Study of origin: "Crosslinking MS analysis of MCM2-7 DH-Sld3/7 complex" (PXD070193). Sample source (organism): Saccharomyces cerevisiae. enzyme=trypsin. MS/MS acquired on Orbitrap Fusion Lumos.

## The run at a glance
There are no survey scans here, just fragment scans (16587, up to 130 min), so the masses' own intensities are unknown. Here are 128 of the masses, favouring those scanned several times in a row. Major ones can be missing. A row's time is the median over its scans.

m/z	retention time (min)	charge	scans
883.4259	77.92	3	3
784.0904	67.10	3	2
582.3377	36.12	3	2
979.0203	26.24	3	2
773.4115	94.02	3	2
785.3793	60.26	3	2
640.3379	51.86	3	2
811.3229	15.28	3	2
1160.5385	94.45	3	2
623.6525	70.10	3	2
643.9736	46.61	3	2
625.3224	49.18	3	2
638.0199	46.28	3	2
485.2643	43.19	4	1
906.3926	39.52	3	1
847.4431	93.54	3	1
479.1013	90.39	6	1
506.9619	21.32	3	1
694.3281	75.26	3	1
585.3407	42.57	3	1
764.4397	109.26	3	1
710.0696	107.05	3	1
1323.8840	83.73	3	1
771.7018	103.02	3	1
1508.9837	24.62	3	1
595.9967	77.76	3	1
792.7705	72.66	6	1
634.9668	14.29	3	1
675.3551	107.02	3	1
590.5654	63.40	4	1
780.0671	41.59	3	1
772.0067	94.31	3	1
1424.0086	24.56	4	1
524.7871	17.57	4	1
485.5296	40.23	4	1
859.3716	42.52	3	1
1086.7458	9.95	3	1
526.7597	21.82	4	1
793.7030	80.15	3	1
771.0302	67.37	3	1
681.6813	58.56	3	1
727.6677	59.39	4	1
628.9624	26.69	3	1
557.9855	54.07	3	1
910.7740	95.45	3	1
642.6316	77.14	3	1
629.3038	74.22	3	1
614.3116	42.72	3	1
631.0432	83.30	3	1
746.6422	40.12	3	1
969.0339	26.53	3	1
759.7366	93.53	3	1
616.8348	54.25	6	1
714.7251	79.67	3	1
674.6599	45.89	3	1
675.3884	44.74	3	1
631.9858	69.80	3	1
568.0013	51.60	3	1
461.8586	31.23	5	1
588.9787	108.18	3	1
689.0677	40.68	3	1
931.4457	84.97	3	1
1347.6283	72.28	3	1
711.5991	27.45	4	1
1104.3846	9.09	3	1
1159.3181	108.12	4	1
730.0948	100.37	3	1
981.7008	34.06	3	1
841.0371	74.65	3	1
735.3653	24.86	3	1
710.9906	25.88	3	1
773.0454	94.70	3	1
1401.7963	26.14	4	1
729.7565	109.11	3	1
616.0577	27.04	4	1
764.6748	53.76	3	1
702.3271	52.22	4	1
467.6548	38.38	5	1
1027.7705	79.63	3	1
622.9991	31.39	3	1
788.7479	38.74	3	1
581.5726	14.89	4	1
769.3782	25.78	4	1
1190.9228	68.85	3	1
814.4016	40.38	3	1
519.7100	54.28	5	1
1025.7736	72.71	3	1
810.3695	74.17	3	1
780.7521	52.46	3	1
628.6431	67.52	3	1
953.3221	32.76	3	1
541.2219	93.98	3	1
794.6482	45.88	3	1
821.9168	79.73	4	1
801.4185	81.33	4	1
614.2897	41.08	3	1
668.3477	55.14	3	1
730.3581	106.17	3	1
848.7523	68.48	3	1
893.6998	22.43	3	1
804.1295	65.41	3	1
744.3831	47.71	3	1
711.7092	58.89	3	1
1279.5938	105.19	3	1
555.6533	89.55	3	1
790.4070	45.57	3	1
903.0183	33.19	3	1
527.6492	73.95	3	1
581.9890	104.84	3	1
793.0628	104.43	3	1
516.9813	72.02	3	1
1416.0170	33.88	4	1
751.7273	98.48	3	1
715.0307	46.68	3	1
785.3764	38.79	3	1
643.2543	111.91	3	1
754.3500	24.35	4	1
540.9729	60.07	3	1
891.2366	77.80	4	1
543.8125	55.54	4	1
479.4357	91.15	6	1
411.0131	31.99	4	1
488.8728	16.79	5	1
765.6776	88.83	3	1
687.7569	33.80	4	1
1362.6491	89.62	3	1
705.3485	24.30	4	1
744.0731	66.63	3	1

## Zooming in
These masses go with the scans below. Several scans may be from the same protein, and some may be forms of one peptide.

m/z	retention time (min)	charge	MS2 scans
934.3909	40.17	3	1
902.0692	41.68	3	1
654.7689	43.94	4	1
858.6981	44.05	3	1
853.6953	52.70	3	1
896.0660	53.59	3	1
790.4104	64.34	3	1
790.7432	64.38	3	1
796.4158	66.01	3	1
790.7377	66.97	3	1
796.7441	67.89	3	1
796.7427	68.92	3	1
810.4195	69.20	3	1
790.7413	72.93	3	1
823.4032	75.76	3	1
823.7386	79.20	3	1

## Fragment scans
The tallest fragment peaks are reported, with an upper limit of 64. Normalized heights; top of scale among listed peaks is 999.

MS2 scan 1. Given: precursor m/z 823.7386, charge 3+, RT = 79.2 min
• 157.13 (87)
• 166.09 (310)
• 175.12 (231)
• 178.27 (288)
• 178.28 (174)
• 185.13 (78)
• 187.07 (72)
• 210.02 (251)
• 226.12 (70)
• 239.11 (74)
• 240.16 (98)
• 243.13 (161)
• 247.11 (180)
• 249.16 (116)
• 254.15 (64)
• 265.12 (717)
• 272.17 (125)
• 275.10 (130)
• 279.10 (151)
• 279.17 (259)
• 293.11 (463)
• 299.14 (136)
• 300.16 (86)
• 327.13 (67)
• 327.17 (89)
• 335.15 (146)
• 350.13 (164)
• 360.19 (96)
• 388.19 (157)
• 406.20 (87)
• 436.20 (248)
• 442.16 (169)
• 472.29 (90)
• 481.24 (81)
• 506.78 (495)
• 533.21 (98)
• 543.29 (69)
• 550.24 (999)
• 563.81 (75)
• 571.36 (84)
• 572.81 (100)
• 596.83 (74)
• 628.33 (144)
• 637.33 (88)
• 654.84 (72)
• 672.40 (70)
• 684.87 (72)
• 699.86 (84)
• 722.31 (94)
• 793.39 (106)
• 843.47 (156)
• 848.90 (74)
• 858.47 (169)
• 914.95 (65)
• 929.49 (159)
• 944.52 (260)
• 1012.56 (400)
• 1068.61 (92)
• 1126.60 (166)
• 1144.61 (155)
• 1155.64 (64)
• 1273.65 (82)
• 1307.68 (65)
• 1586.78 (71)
Putative IDs:
#1 HTTS[Phospho]ITINNFNSITGNTVSLPR at M+2	weak, 45%
#2 HTTSIT[Phospho]INNFNSITGNTVSLPR at M+2	very weak, 20%
#3 HTT[Phospho]SITINNFNSITGNTVSLPR at M+2	very weak, 15%
#4 HTTSITINNFNS[Phospho]ITGNTVSLPR at M+2	very weak, 5%
These differ only in where the modification sits.
Protein: Minichromosome maintenance protein 5 (MCM5, P29496)
Fragment assignments under the best match: y9 (944.52); y1 (175.12); y8 (843.47); y2 (272.17); y4 (472.29); y5 (571.36); b2 (239.11); y6 (672.40)

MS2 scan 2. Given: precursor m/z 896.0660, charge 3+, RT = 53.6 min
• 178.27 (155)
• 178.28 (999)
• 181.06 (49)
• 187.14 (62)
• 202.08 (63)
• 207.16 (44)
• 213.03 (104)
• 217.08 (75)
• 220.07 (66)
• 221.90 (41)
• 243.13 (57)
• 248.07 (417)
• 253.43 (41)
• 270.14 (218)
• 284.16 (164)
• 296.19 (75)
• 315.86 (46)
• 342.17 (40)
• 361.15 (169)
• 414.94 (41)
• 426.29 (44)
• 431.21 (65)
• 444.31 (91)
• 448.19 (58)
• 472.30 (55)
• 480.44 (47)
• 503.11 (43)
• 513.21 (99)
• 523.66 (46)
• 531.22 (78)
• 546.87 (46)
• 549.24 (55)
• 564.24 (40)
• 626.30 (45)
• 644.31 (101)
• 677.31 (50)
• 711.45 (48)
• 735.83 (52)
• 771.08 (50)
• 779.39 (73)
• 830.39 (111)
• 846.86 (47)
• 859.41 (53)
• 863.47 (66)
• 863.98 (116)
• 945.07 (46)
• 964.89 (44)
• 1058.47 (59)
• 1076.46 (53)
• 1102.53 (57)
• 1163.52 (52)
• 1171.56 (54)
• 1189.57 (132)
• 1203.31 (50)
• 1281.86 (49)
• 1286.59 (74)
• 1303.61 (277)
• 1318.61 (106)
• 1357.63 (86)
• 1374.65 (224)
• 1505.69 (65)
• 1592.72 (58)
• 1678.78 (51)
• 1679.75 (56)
Putative IDs:
#1 SC[Carbamidomethyl]LSTIESESSMANESNIGDEST[Dehydrated]KK	very weak, 10%
#2 SC[Carbamidomethyl]LSTIESESSMANESNIGD[Dehydrated]ESTKK	very weak, 10%
#3 SC[Carbamidomethyl]LSTIESESSMANES[Dehydrated]NIGDESTKK	very weak, 5%
#4 SC[Carbamidomethyl]LSTIESESSMANESNIGDES[Dehydrated]TKK	very weak, 5%
These differ only in where the modification sits.
Protein: Minichromosome maintenance protein 5 (MCM5, P29496), if the peptide is right
Fragment assignments under the best match: b2 (248.07); y12 (1303.61); y13 (1374.65); b3 (361.15); y11 (1189.57); b6-H2O (644.31); y13-NH3 (1357.63); b5-H2O (531.22); y12-NH3 (1286.59); a2 (220.07); internal-STIE (431.21); y14 (1505.69); b4 (448.19); y15 (1592.72); y16 (1679.75); b5 (549.24); y11-H2O (1171.56); b10-H2O (1076.46); y22 2+ (1163.52)

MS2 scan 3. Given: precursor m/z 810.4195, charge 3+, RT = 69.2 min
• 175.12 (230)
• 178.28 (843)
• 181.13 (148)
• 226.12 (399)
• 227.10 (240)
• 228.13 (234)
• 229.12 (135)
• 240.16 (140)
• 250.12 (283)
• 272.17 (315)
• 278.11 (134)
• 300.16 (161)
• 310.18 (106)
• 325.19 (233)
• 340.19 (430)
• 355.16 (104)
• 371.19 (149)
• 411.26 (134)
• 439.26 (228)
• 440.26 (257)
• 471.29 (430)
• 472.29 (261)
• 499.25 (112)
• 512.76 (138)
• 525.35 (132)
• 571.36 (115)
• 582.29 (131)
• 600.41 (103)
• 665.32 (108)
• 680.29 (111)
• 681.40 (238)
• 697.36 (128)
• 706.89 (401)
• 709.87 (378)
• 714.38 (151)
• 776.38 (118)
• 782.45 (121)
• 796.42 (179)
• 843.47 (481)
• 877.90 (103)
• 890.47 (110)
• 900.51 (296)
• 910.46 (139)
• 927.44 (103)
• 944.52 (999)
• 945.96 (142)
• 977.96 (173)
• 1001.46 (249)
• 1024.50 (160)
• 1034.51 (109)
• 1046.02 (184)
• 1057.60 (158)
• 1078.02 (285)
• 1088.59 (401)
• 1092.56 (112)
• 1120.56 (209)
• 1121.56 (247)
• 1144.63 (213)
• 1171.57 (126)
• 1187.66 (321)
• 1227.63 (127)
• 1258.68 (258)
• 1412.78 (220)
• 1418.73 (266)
Putative IDs:
#1 [Acetyl]-HTTSITINNFNSITGNTVSLPR	weak, 55%
Protein: Minichromosome maintenance protein 5 (MCM5, P29496), if the peptide is right
Fragment assignments: y9 (944.52); y8 (843.47); y2 (272.17); y4 (472.29); y12 (1258.68); y4-NH3 2+ (228.13); y1 (175.12); y11 (1144.63); b7 (796.42); b9 (1024.50); y10 (1057.60); b8 (910.46); b9 2+ (512.76); b5 (582.29); b10 (1171.57); y5 (571.36); b6-H2O (665.32)

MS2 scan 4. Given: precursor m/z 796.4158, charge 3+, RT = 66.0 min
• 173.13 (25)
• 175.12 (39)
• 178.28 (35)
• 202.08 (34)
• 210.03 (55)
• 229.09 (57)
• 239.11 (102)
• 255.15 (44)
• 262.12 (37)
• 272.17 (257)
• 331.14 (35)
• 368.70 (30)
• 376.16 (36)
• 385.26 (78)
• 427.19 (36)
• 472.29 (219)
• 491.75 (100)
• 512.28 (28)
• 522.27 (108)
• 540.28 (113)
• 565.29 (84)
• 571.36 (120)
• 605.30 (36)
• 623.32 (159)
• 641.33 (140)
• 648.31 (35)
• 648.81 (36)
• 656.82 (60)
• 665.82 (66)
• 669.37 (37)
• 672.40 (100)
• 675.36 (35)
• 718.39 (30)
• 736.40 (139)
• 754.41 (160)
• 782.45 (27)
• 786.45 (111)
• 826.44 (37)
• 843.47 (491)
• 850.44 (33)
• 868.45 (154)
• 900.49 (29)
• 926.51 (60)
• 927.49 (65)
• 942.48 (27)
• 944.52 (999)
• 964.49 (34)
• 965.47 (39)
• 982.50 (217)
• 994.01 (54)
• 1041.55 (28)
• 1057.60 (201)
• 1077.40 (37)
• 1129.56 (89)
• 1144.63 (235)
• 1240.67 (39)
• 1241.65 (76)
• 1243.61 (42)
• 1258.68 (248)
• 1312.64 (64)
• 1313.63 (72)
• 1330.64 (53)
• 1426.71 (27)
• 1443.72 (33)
Putative IDs:
#1 HTTSITINNFNSITGNTVSLPR	very strong, 99%
Protein: Minichromosome maintenance protein 5 (MCM5, P29496)
Fragment assignments: y9 (944.52); y8 (843.47); y2 (272.17); y12 (1258.68); y11 (1144.63); y4 (472.29); b9 (982.50); y10 (1057.60); b7 (754.41); b6-H2O (623.32); b8 (868.45); b6 (641.33); b7-H2O (736.40); y5 (571.36); b5 (540.28); y7 (786.45); b5-H2O (522.27); b2 (239.11); y6 (672.40); b9 2+ (491.75); b10 (1129.56); b10 2+ (565.29); y3 (385.26); y12-NH3 (1241.65); b12-H2O isotope (1313.63); b12 2+ (665.82); y9-NH3 (927.49); b12-H2O (1312.64); b12-H2O 2+ (656.82); y9-H2O (926.51); internal-NN (229.09); b12 (1330.64); y2-NH3 (255.15); b11 (1243.61); b9-NH3 (965.47); y1 (175.12); y12-H2O (1240.67); y8-NH3 (826.44); internal-NF (262.12); internal-NNF (376.16); b4 (427.19); b9-H2O (964.49); internal-NS (202.08); b13 (1443.72); b8-H2O (850.44); b7-H2O 2+ (368.70); a5 (512.28); b13-NH3 (1426.71)

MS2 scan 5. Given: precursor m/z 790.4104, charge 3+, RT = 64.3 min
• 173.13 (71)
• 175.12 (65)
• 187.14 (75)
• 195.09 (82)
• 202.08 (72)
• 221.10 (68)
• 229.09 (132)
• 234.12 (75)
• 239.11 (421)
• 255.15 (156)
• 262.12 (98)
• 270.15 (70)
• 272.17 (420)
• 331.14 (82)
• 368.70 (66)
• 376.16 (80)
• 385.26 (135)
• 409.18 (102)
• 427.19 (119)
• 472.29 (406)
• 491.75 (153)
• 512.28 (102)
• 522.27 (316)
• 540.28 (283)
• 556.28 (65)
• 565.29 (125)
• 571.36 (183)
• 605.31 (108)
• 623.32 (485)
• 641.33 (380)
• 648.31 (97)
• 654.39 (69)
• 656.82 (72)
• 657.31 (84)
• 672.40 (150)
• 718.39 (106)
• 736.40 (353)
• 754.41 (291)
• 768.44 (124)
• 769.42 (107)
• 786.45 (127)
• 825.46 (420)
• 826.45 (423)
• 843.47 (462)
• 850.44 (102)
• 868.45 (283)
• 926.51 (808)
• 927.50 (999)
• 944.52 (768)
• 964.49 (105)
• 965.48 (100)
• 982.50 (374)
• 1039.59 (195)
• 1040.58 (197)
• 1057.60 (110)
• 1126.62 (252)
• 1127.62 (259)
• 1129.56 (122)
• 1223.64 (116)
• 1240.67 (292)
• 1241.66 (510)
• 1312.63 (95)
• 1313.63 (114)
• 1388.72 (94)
Putative IDs: unassigned

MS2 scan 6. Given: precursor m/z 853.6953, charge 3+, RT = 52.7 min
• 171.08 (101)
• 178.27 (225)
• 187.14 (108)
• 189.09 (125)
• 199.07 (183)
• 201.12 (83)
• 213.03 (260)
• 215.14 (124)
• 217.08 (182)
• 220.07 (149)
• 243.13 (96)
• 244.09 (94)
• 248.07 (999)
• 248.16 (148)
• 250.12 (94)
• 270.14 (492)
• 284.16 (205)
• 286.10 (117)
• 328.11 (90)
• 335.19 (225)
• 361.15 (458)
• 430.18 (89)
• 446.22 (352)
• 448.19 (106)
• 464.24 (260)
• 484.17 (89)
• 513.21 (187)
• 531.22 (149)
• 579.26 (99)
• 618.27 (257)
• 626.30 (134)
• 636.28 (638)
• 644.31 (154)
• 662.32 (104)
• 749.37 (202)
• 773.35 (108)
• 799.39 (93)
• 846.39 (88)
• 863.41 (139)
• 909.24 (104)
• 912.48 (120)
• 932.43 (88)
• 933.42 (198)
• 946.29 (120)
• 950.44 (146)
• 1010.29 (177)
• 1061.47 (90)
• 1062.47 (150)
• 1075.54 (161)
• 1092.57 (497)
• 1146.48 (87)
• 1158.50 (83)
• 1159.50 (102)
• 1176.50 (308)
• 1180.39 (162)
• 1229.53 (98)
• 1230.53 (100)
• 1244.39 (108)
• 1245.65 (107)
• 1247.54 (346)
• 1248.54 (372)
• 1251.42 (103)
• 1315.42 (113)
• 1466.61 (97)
Putative IDs: no reliable match

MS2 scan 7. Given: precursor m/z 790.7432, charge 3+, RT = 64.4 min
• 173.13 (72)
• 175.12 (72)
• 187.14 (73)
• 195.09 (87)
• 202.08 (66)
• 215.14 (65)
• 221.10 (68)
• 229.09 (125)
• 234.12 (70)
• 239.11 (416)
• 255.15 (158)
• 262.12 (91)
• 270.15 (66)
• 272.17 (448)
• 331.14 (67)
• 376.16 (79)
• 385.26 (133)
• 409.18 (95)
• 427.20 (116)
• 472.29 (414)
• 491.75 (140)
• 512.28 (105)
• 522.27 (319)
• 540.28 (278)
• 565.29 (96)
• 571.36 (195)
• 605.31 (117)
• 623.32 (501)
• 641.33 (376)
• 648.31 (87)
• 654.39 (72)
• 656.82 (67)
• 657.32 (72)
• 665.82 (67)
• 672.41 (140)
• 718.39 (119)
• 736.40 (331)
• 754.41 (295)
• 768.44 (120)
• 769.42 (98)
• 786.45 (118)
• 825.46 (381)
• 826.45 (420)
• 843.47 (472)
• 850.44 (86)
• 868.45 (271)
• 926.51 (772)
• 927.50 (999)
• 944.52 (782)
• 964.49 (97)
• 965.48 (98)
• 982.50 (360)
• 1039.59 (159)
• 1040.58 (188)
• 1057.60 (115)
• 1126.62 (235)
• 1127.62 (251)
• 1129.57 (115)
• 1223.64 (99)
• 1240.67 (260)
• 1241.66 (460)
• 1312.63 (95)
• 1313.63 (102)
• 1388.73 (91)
Putative IDs: no reliable match

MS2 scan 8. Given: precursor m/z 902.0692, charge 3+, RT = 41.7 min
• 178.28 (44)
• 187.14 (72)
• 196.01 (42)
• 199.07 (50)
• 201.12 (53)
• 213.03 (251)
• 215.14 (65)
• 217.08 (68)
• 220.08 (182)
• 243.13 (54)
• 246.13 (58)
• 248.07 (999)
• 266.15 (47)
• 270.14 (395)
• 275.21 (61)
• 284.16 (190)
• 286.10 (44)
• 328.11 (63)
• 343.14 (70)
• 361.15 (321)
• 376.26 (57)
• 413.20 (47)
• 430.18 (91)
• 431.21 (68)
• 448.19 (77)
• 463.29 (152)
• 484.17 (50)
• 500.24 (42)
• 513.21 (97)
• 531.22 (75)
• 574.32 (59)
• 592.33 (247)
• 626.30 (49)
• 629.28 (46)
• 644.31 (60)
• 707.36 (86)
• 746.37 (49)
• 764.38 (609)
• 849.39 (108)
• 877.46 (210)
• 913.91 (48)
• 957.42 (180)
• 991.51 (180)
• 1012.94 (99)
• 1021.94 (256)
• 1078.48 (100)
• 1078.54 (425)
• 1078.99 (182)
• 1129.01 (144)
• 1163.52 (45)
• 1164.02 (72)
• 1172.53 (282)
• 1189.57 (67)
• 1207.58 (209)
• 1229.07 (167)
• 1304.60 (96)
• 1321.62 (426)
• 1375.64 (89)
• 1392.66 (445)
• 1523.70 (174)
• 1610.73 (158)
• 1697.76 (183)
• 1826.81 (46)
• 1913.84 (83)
Putative IDs:
#1 SC[Carbamidomethyl]LSTIESESSMANESNIGDESTKK	very strong, 99%
Protein: Minichromosome maintenance protein 5 (MCM5, P29496)
Fragment assignments: b2 (248.07); y7 (764.38); y13 (1392.66); y12 (1321.62); y10 (1078.54); b3 (361.15); y22 2+ (1172.53); y19 2+ (1021.94); y5 (592.33); y8 (877.46); y11 (1207.58); y16 (1697.76); a2 (220.08); y20 2+ isotope (1078.99); y9 (991.51); y18 2+ (957.42); y14 (1523.70); y23 2+ (1229.07); y15 (1610.73); y4 (463.29); y21 2+ (1129.01); y16 2+ (849.39); y20 2+ (1078.48); y19-H2O 2+ (1012.94); y12-NH3 (1304.60); b4-H2O (430.18); y13-NH3 (1375.64); y6 (707.36); y18 (1913.84); b4 (448.19); b5-H2O (531.22); internal-TI-CO (187.14); y22-NH3 2+ (1164.02); b3-H2O (343.14); internal-ES (217.08); internal-STIE (431.21); y11-H2O (1189.57); internal-TI (215.14); y2 (275.21); b6-H2O (644.31); y5-H2O (574.32); y3 (376.26); internal-IE (243.13); internal-LS (201.12); internal-ES-H2O (199.07); y7-H2O (746.37); y17 2+ (913.91); y17 (1826.81); y22-H2O 2+ (1163.52)

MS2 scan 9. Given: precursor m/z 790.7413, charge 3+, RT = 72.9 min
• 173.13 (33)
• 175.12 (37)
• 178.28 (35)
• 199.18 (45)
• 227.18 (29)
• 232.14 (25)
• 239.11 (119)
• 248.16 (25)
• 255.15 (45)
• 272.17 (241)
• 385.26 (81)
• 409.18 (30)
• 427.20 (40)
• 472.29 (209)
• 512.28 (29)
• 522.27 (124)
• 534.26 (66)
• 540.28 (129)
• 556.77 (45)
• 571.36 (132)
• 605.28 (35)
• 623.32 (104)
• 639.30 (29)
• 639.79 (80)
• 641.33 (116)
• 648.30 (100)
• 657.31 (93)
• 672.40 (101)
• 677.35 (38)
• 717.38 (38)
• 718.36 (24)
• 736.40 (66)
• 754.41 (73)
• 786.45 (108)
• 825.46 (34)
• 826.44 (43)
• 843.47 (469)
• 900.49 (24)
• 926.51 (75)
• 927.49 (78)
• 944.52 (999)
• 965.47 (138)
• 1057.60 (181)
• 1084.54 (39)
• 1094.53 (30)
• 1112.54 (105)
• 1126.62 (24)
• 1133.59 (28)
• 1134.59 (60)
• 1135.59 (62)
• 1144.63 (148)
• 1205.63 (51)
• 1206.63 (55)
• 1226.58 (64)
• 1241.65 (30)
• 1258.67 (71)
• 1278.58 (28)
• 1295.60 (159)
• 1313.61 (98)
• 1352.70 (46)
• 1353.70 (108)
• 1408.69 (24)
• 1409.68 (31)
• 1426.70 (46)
Putative IDs:
#1 HTTSITIN[Ammonia-loss]NFNSITGNTVSLPR	weak, 40%
#2 HTTSITINN[Ammonia-loss]FNSITGNTVSLPR	very weak, 35%
These differ only in where the modification sits.
Protein: Minichromosome maintenance protein 5 (MCM5, P29496), if the peptide is right
Fragment assignments under the best match: y9 (944.52); y8 (843.47); y2 (272.17); y4 (472.29); y10 (1057.60); b12-H2O (1295.60); y11 (1144.63); b9 (965.47); y5 (571.36); b5 (540.28); b5-H2O (522.27); b2 (239.11); b6 (641.33); y7 (786.45); b10 (1112.54); b6-H2O (623.32); y6 (672.40); b12-H2O 2+ (648.30); b12 (1313.61); b12 2+ (657.31); y3 (385.26); y9-NH3 (927.49); y9-H2O (926.51); b7 (754.41); y12 (1258.67); b7-H2O (736.40); b11 (1226.58); b13 (1426.70); b10 2+ (556.77); y2-NH3 (255.15); y8-NH3 (826.44); b4 (427.20); a10 (1084.54); y1 (175.12); b11-NH3 2+ (605.28); y8-H2O (825.46); b13-NH3 (1409.68); y12-NH3 (1241.65); b4-H2O (409.18); b10-H2O (1094.53); a5 (512.28); y11-H2O (1126.62); b13-H2O (1408.69)

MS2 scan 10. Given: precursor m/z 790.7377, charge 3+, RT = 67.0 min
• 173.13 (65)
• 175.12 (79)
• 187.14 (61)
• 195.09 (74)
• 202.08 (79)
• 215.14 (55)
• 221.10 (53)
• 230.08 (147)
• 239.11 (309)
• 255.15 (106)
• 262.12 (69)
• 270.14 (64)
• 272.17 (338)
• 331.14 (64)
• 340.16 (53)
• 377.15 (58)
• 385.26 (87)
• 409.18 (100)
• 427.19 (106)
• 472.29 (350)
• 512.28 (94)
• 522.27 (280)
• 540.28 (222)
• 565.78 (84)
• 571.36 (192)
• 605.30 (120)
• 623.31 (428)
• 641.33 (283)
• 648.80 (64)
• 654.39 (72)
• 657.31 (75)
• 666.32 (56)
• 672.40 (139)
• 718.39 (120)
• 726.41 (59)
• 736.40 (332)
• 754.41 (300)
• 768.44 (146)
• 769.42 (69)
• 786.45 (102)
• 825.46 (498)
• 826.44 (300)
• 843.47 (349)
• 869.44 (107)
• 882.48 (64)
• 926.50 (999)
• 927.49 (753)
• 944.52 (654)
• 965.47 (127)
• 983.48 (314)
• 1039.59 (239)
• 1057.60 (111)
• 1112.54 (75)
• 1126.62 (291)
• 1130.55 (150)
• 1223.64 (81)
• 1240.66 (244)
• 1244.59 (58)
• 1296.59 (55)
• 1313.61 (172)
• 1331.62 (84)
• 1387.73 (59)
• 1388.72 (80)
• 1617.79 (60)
Putative IDs:
#1 HTTSITIN[Ammonia-loss]NFNSITGNTVSLPR	very weak, 35%
#2 HTTSITINN[Ammonia-loss]FNSITGNTVSLPR	very weak, 35%
#3 HTTSITINNFN[Ammonia-loss]SITGNTVSLPR	very weak, 5%
These differ only in where the modification sits.
Protein: Minichromosome maintenance protein 5 (MCM5, P29496), if the peptide is right
Fragment assignments under the best match: y9-H2O (926.50); y9-NH3 (927.49); y9 (944.52); y8-H2O (825.46); b6-H2O (623.31); y4 (472.29); y8 (843.47); y2 (272.17); b7-H2O (736.40); b2 (239.11); y8-NH3 (826.44); b7 (754.41); y11-H2O (1126.62); b6 (641.33); b5-H2O (522.27); y12-H2O (1240.66); y10-H2O (1039.59); b5 (540.28); y5 (571.36); b12 (1313.61); y7-H2O (768.44); y6 (672.40); b9 (965.47); y10 (1057.60); y2-NH3 (255.15); b4 (427.19); y7 (786.45); b4-H2O (409.18); a5 (512.28); y3 (385.26); y13-NH3 (1388.72); y1 (175.12); internal-NS (202.08); b12 2+ (657.31); b10 (1112.54); y6-H2O (654.39); y7-NH3 (769.42); internal-NF (262.12); b12-NH3 2+ (648.80); internal-IT-CO (187.14); y13-H2O (1387.73); a7 (726.41); b12-NH3 (1296.59); internal-IT (215.14); b3 (340.16); b2-H2O (221.10)

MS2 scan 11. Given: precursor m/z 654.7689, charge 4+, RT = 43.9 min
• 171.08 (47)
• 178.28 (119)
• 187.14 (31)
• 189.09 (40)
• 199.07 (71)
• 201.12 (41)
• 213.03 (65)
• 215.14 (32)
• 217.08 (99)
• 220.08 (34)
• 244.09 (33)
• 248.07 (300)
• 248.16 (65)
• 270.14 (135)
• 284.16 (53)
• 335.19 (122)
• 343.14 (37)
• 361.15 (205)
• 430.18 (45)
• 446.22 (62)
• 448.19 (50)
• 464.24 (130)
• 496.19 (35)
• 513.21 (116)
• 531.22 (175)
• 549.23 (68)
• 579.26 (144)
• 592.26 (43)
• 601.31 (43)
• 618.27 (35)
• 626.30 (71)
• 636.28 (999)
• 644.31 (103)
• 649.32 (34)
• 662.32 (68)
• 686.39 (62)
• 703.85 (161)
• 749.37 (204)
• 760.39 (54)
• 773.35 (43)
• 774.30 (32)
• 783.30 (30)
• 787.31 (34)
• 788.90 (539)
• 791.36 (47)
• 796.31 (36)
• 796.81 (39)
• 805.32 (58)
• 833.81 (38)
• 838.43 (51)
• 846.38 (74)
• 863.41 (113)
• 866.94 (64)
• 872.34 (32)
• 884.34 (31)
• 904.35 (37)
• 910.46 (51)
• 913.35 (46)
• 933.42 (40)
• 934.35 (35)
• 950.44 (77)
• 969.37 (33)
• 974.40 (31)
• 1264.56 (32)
Putative IDs: unidentified

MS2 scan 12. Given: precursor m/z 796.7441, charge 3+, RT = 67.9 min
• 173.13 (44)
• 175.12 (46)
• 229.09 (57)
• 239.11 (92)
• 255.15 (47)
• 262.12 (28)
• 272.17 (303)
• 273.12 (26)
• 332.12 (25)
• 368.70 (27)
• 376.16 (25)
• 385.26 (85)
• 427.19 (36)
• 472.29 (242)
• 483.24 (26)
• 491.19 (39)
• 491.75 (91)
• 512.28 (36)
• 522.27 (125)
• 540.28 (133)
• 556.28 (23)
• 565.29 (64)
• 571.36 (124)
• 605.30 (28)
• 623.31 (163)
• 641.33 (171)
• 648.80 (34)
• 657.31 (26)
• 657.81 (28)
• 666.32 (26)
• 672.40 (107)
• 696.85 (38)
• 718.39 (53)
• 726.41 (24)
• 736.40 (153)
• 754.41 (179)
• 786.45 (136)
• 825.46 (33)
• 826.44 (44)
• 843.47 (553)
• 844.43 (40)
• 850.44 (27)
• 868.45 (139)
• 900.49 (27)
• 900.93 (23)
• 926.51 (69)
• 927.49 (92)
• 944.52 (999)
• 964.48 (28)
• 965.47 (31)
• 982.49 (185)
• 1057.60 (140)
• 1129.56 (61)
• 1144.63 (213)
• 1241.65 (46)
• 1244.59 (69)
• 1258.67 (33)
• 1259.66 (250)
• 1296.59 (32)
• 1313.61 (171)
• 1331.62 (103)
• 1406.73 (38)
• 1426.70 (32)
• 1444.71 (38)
Relative to scan 4, this peptide measures about 0.98 Da heavier. Recurring here: that scan's y4, y5, y6, y7, y8, y9, y10 and y11. Shifted by that mass, divided by the ion's charge: scan 4's b11 to 1244.59, b12 to 1331.62, b12 2+ to 666.32, b13 to 1444.71, y12 to 1259.66.
Putative IDs:
#1 HTTSITINNFN[Deamidated]SITGNTVSLPR	very strong, 99%
Protein: Minichromosome maintenance protein 5 (MCM5, P29496)
Fragment assignments: y9 (944.52); y8 (843.47); y2 (272.17); y12 (1259.66); y4 (472.29); y11 (1144.63); b9 (982.49); b7 (754.41); b6 (641.33); b12-H2O (1313.61); b6-H2O (623.31); b7-H2O (736.40); y10 (1057.60); b8 (868.45); y7 (786.45); b5 (540.28); b5-H2O (522.27); y5 (571.36); y6 (672.40); b12 (1331.62); b2 (239.11); y9-NH3 (927.49); b9 2+ (491.75); y3 (385.26); y9-H2O (926.51); b11 (1244.59); b10 2+ (565.29); b10 (1129.56); internal-NN (229.09); y2-NH3 (255.15); y1 (175.12); y12-H2O (1241.65); y8-NH3 (826.44); internal-NNFN[Deamidated] (491.19); b13 (1444.71); y13 (1406.73); b4 (427.19); a5 (512.28); y8-H2O (825.46); b13-H2O (1426.70); b9-NH3 (965.47); b9-H2O (964.48); b12-NH3 2+ (657.81); internal-NF (262.12); b8-H2O (850.44); b7-H2O 2+ (368.70); b12 2+ (666.32); b9-NH3 2+ (483.24); internal-TGN (273.12); b12-H2O 2+ (657.31); internal-NNF (376.16); a7 (726.41); b10-H2O 2+ (556.28); b17-NH3 2+ (900.93)

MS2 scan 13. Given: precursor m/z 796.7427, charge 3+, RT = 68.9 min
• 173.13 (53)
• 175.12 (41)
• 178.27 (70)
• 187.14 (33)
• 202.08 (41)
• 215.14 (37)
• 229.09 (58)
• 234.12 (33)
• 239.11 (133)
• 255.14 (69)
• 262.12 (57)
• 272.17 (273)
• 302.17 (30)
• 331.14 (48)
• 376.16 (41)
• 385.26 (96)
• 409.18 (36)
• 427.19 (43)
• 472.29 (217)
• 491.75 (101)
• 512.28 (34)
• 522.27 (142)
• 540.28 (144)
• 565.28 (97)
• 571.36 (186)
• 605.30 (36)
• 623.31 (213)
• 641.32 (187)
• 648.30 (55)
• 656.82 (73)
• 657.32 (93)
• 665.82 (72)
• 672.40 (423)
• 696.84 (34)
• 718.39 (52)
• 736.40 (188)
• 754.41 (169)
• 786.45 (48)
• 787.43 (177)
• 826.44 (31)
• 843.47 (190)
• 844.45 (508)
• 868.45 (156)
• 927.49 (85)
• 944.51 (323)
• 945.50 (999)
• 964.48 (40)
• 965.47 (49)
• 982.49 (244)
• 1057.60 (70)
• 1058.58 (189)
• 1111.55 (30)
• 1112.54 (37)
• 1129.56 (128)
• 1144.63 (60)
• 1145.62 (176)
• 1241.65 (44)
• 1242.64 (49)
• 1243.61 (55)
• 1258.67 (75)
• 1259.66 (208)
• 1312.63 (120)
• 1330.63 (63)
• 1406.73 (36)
Same precursor as scan 12. A modification may sit on another residue here, which would move the fragments between the two sites. The peaks in common include that scan's y1, y2, y3, y4, y5, y6, y12 and y13.
Putative IDs:
#1 HTTSITINNFNSITGN[Deamidated]TVSLPR	very strong, 98%
Protein: Minichromosome maintenance protein 5 (MCM5, P29496)
Fragment assignments: y9 (945.50); y8 (844.45); y6 (672.40); y2 (272.17); b9 (982.49); y4 (472.29); b6-H2O (623.31); y12 (1259.66); y10 (1058.58); b7-H2O (736.40); b6 (641.32); y5 (571.36); y7 (787.43); y11 (1145.62); b7 (754.41); b8 (868.45); b5 (540.28); b5-H2O (522.27); b2 (239.11); b10 (1129.56); b12-H2O (1312.63); b9 2+ (491.75); b10 2+ (565.28); y3 (385.26); b12-NH3 2+ (657.32); y9-H2O (927.49); b12-H2O 2+ (656.82); b12 2+ (665.82); y2-NH3 (255.14); b12 (1330.63); internal-NN (229.09); internal-NF (262.12); b11 (1243.61); b9-NH3 (965.47); y12-NH3 (1242.64); y12-H2O (1241.65); b4 (427.19); internal-NS (202.08); y1 (175.12); internal-NNF (376.16); b9-H2O (964.48); internal-IT (215.14); b10-NH3 (1112.54); b4-H2O (409.18); y13 (1406.73); a5 (512.28); internal-IT-CO (187.14); internal-NF-CO (234.12); y8-H2O (826.44); b10-H2O (1111.55); internal-TSI (302.17)

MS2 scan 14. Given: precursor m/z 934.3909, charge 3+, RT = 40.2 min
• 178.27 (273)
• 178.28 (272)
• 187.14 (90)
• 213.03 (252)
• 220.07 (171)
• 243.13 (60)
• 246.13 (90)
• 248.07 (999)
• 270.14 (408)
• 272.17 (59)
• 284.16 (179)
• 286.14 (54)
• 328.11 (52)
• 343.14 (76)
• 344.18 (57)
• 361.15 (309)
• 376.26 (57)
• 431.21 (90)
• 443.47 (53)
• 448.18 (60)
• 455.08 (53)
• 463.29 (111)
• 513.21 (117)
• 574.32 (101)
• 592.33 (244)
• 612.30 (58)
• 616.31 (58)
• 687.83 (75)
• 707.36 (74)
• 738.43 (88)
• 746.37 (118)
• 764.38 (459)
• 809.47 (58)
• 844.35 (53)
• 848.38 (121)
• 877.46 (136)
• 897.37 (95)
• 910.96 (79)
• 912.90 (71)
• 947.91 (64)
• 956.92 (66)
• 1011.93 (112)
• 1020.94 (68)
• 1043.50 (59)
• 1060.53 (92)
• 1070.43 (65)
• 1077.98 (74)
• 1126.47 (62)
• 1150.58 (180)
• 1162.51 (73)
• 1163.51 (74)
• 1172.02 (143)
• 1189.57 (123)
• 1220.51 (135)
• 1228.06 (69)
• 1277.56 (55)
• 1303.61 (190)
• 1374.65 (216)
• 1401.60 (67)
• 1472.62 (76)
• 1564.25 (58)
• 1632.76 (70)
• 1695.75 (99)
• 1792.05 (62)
Putative IDs:
#1 SC[Carbamidomethyl]LSTIESESSM[Oxidation]ANES[Phospho]NIGDESTKK at M+1	very strong, 99%
Protein: Minichromosome maintenance protein 5 (MCM5, P29496)
Fragment assignments: b2 (248.07); y7 (764.38); b3 (361.15); y5 (592.33); y13-H3PO4 (1374.65); y12-H3PO4 (1303.61); a2 (220.07); y8 (877.46); y22 2+ (1220.51); y11-H3PO4 (1189.57); y16-H3PO4 2+ (848.38); y7-H2O (746.37); y4 (463.29); y5-H2O (574.32); y16-H3PO4 (1695.75); y16 2+ (897.37); y10-H3PO4 (1060.53); internal-STIE (431.21); b3-H2O (343.14); y13 (1472.62); y13-H3PO4 2+ (687.83); y6 (707.36); y17-H3PO4 2+ (912.90); y23-H3PO4 2+ (1228.06); y19-H3PO4 2+ (1020.94); y12 (1401.60); y20 2+ (1126.47); b4 (448.18); internal-IE (243.13); internal-TIE (344.18); y3 (376.26); internal-IGD (286.14)

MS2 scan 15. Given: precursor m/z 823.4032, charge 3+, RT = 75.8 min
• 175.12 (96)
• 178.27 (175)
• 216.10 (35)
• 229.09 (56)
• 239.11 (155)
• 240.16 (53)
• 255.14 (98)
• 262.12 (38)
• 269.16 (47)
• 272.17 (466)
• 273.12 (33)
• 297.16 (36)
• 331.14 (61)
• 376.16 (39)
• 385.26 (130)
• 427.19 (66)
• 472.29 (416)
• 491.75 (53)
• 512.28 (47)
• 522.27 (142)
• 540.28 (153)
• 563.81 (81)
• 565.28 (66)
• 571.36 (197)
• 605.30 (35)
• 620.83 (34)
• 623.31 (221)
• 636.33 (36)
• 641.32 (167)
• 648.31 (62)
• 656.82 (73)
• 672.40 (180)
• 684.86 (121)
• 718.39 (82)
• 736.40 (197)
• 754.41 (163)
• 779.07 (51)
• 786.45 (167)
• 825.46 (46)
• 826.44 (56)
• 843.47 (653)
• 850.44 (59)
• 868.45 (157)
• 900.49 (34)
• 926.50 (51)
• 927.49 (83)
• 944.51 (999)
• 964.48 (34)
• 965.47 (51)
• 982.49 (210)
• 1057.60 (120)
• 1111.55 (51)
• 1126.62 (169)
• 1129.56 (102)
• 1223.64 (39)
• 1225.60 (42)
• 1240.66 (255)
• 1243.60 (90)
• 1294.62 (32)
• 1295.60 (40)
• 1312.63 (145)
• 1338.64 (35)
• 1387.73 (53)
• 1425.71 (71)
Putative IDs:
#1 HTTSITINNFNS[Phospho]ITGNTVSLPR at M+1	very strong, 99%
Protein: Minichromosome maintenance protein 5 (MCM5, P29496)
Fragment assignments: y9 (944.51); y8 (843.47); y2 (272.17); y4 (472.29); y12-H3PO4 (1240.66); b6-H2O (623.31); b9 (982.49); y5 (571.36); b7-H2O (736.40); y6 (672.40); y11-H3PO4 (1126.62); b6 (641.32); y7 (786.45); b7 (754.41); b8 (868.45); b2 (239.11); b5 (540.28); b12-H3PO4 (1312.63); b5-H2O (522.27); y3 (385.26); y10 (1057.60); b10 (1129.56); y2-NH3 (255.14); y1 (175.12); b11 (1243.60); y9-NH3 (927.49); y11-H3PO4 2+ (563.81); b12-H3PO4 2+ (656.82); b13-H3PO4 (1425.71); b10 2+ (565.28); b4 (427.19); b8-H2O (850.44); internal-NN (229.09); y8-NH3 (826.44); b9 2+ (491.75); y13-H3PO4 (1387.73); y9-H2O (926.50); b9-NH3 (965.47); b10-H2O (1111.55); a5 (512.28); y8-H2O (825.46); b11-H2O (1225.60); internal-NNF (376.16); internal-NF (262.12); y12 (1338.64); internal-NT (216.10); y12-H3PO4 2+ (620.83); internal-TGN (273.12)

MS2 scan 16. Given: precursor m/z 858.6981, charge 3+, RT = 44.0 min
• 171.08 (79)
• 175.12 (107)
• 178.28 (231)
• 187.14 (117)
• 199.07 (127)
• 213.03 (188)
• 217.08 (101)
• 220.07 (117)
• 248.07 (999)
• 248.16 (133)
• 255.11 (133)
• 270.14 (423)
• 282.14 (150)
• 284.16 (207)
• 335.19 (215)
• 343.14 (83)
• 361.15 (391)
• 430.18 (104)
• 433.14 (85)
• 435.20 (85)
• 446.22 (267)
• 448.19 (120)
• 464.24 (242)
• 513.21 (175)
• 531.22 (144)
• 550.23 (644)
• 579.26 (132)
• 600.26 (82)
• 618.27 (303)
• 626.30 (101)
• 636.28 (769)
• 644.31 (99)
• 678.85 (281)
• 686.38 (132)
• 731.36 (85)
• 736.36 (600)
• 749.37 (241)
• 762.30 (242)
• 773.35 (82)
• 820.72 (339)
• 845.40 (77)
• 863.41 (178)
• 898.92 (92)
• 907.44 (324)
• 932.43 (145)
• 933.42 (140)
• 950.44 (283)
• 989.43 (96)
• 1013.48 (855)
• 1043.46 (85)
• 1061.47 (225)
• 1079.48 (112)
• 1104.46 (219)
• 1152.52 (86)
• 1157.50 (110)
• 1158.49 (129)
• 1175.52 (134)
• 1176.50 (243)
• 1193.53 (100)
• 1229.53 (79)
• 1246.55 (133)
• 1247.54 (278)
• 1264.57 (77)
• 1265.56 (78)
Putative IDs: not identified

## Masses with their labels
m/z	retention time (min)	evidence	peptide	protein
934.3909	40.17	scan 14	SC[Carbamidomethyl]LSTIESESSM[Oxidation]ANES[Phospho]NIGDESTKK at M+1	MCM5
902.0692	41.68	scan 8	SC[Carbamidomethyl]LSTIESESSMANESNIGDESTKK	MCM5
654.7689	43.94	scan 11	unlabelled	-
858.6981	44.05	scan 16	unlabelled	-
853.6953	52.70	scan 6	unlabelled	-
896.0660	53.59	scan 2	SC[Carbamidomethyl]LSTIESESSMANESNIGDEST[Dehydrated]KK (only a guess)	MCM5, if the peptide is right
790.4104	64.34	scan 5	unlabelled	-
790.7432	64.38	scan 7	unlabelled	-
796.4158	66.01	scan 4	HTTSITINNFNSITGNTVSLPR	MCM5
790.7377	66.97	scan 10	HTTSITIN[Ammonia-loss]NFNSITGNTVSLPR (only a guess)	MCM5, if the peptide is right
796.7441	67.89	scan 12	HTTSITINNFN[Deamidated]SITGNTVSLPR	MCM5
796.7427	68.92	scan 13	HTTSITINNFNSITGN[Deamidated]TVSLPR	MCM5
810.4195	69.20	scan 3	[Acetyl]-HTTSITINNFNSITGNTVSLPR (uncertain)	MCM5, if the peptide is right
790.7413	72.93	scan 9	HTTSITIN[Ammonia-loss]NFNSITGNTVSLPR (only a guess)	MCM5, if the peptide is right
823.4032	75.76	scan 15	HTTSITINNFNS[Phospho]ITGNTVSLPR at M+1	MCM5
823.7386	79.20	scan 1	HTTS[Phospho]ITINNFNSITGNTVSLPR at M+2 (site uncertain)	MCM5

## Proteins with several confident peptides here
- Scans 1, 4, 8, 12, 13, 14 and 15: 2 peptides of Minichromosome maintenance protein 5 (MCM5, P29496). These scans cover residues 188-234 of its 775 residues. Scans 2, 3, 9 and 10 may belong here too.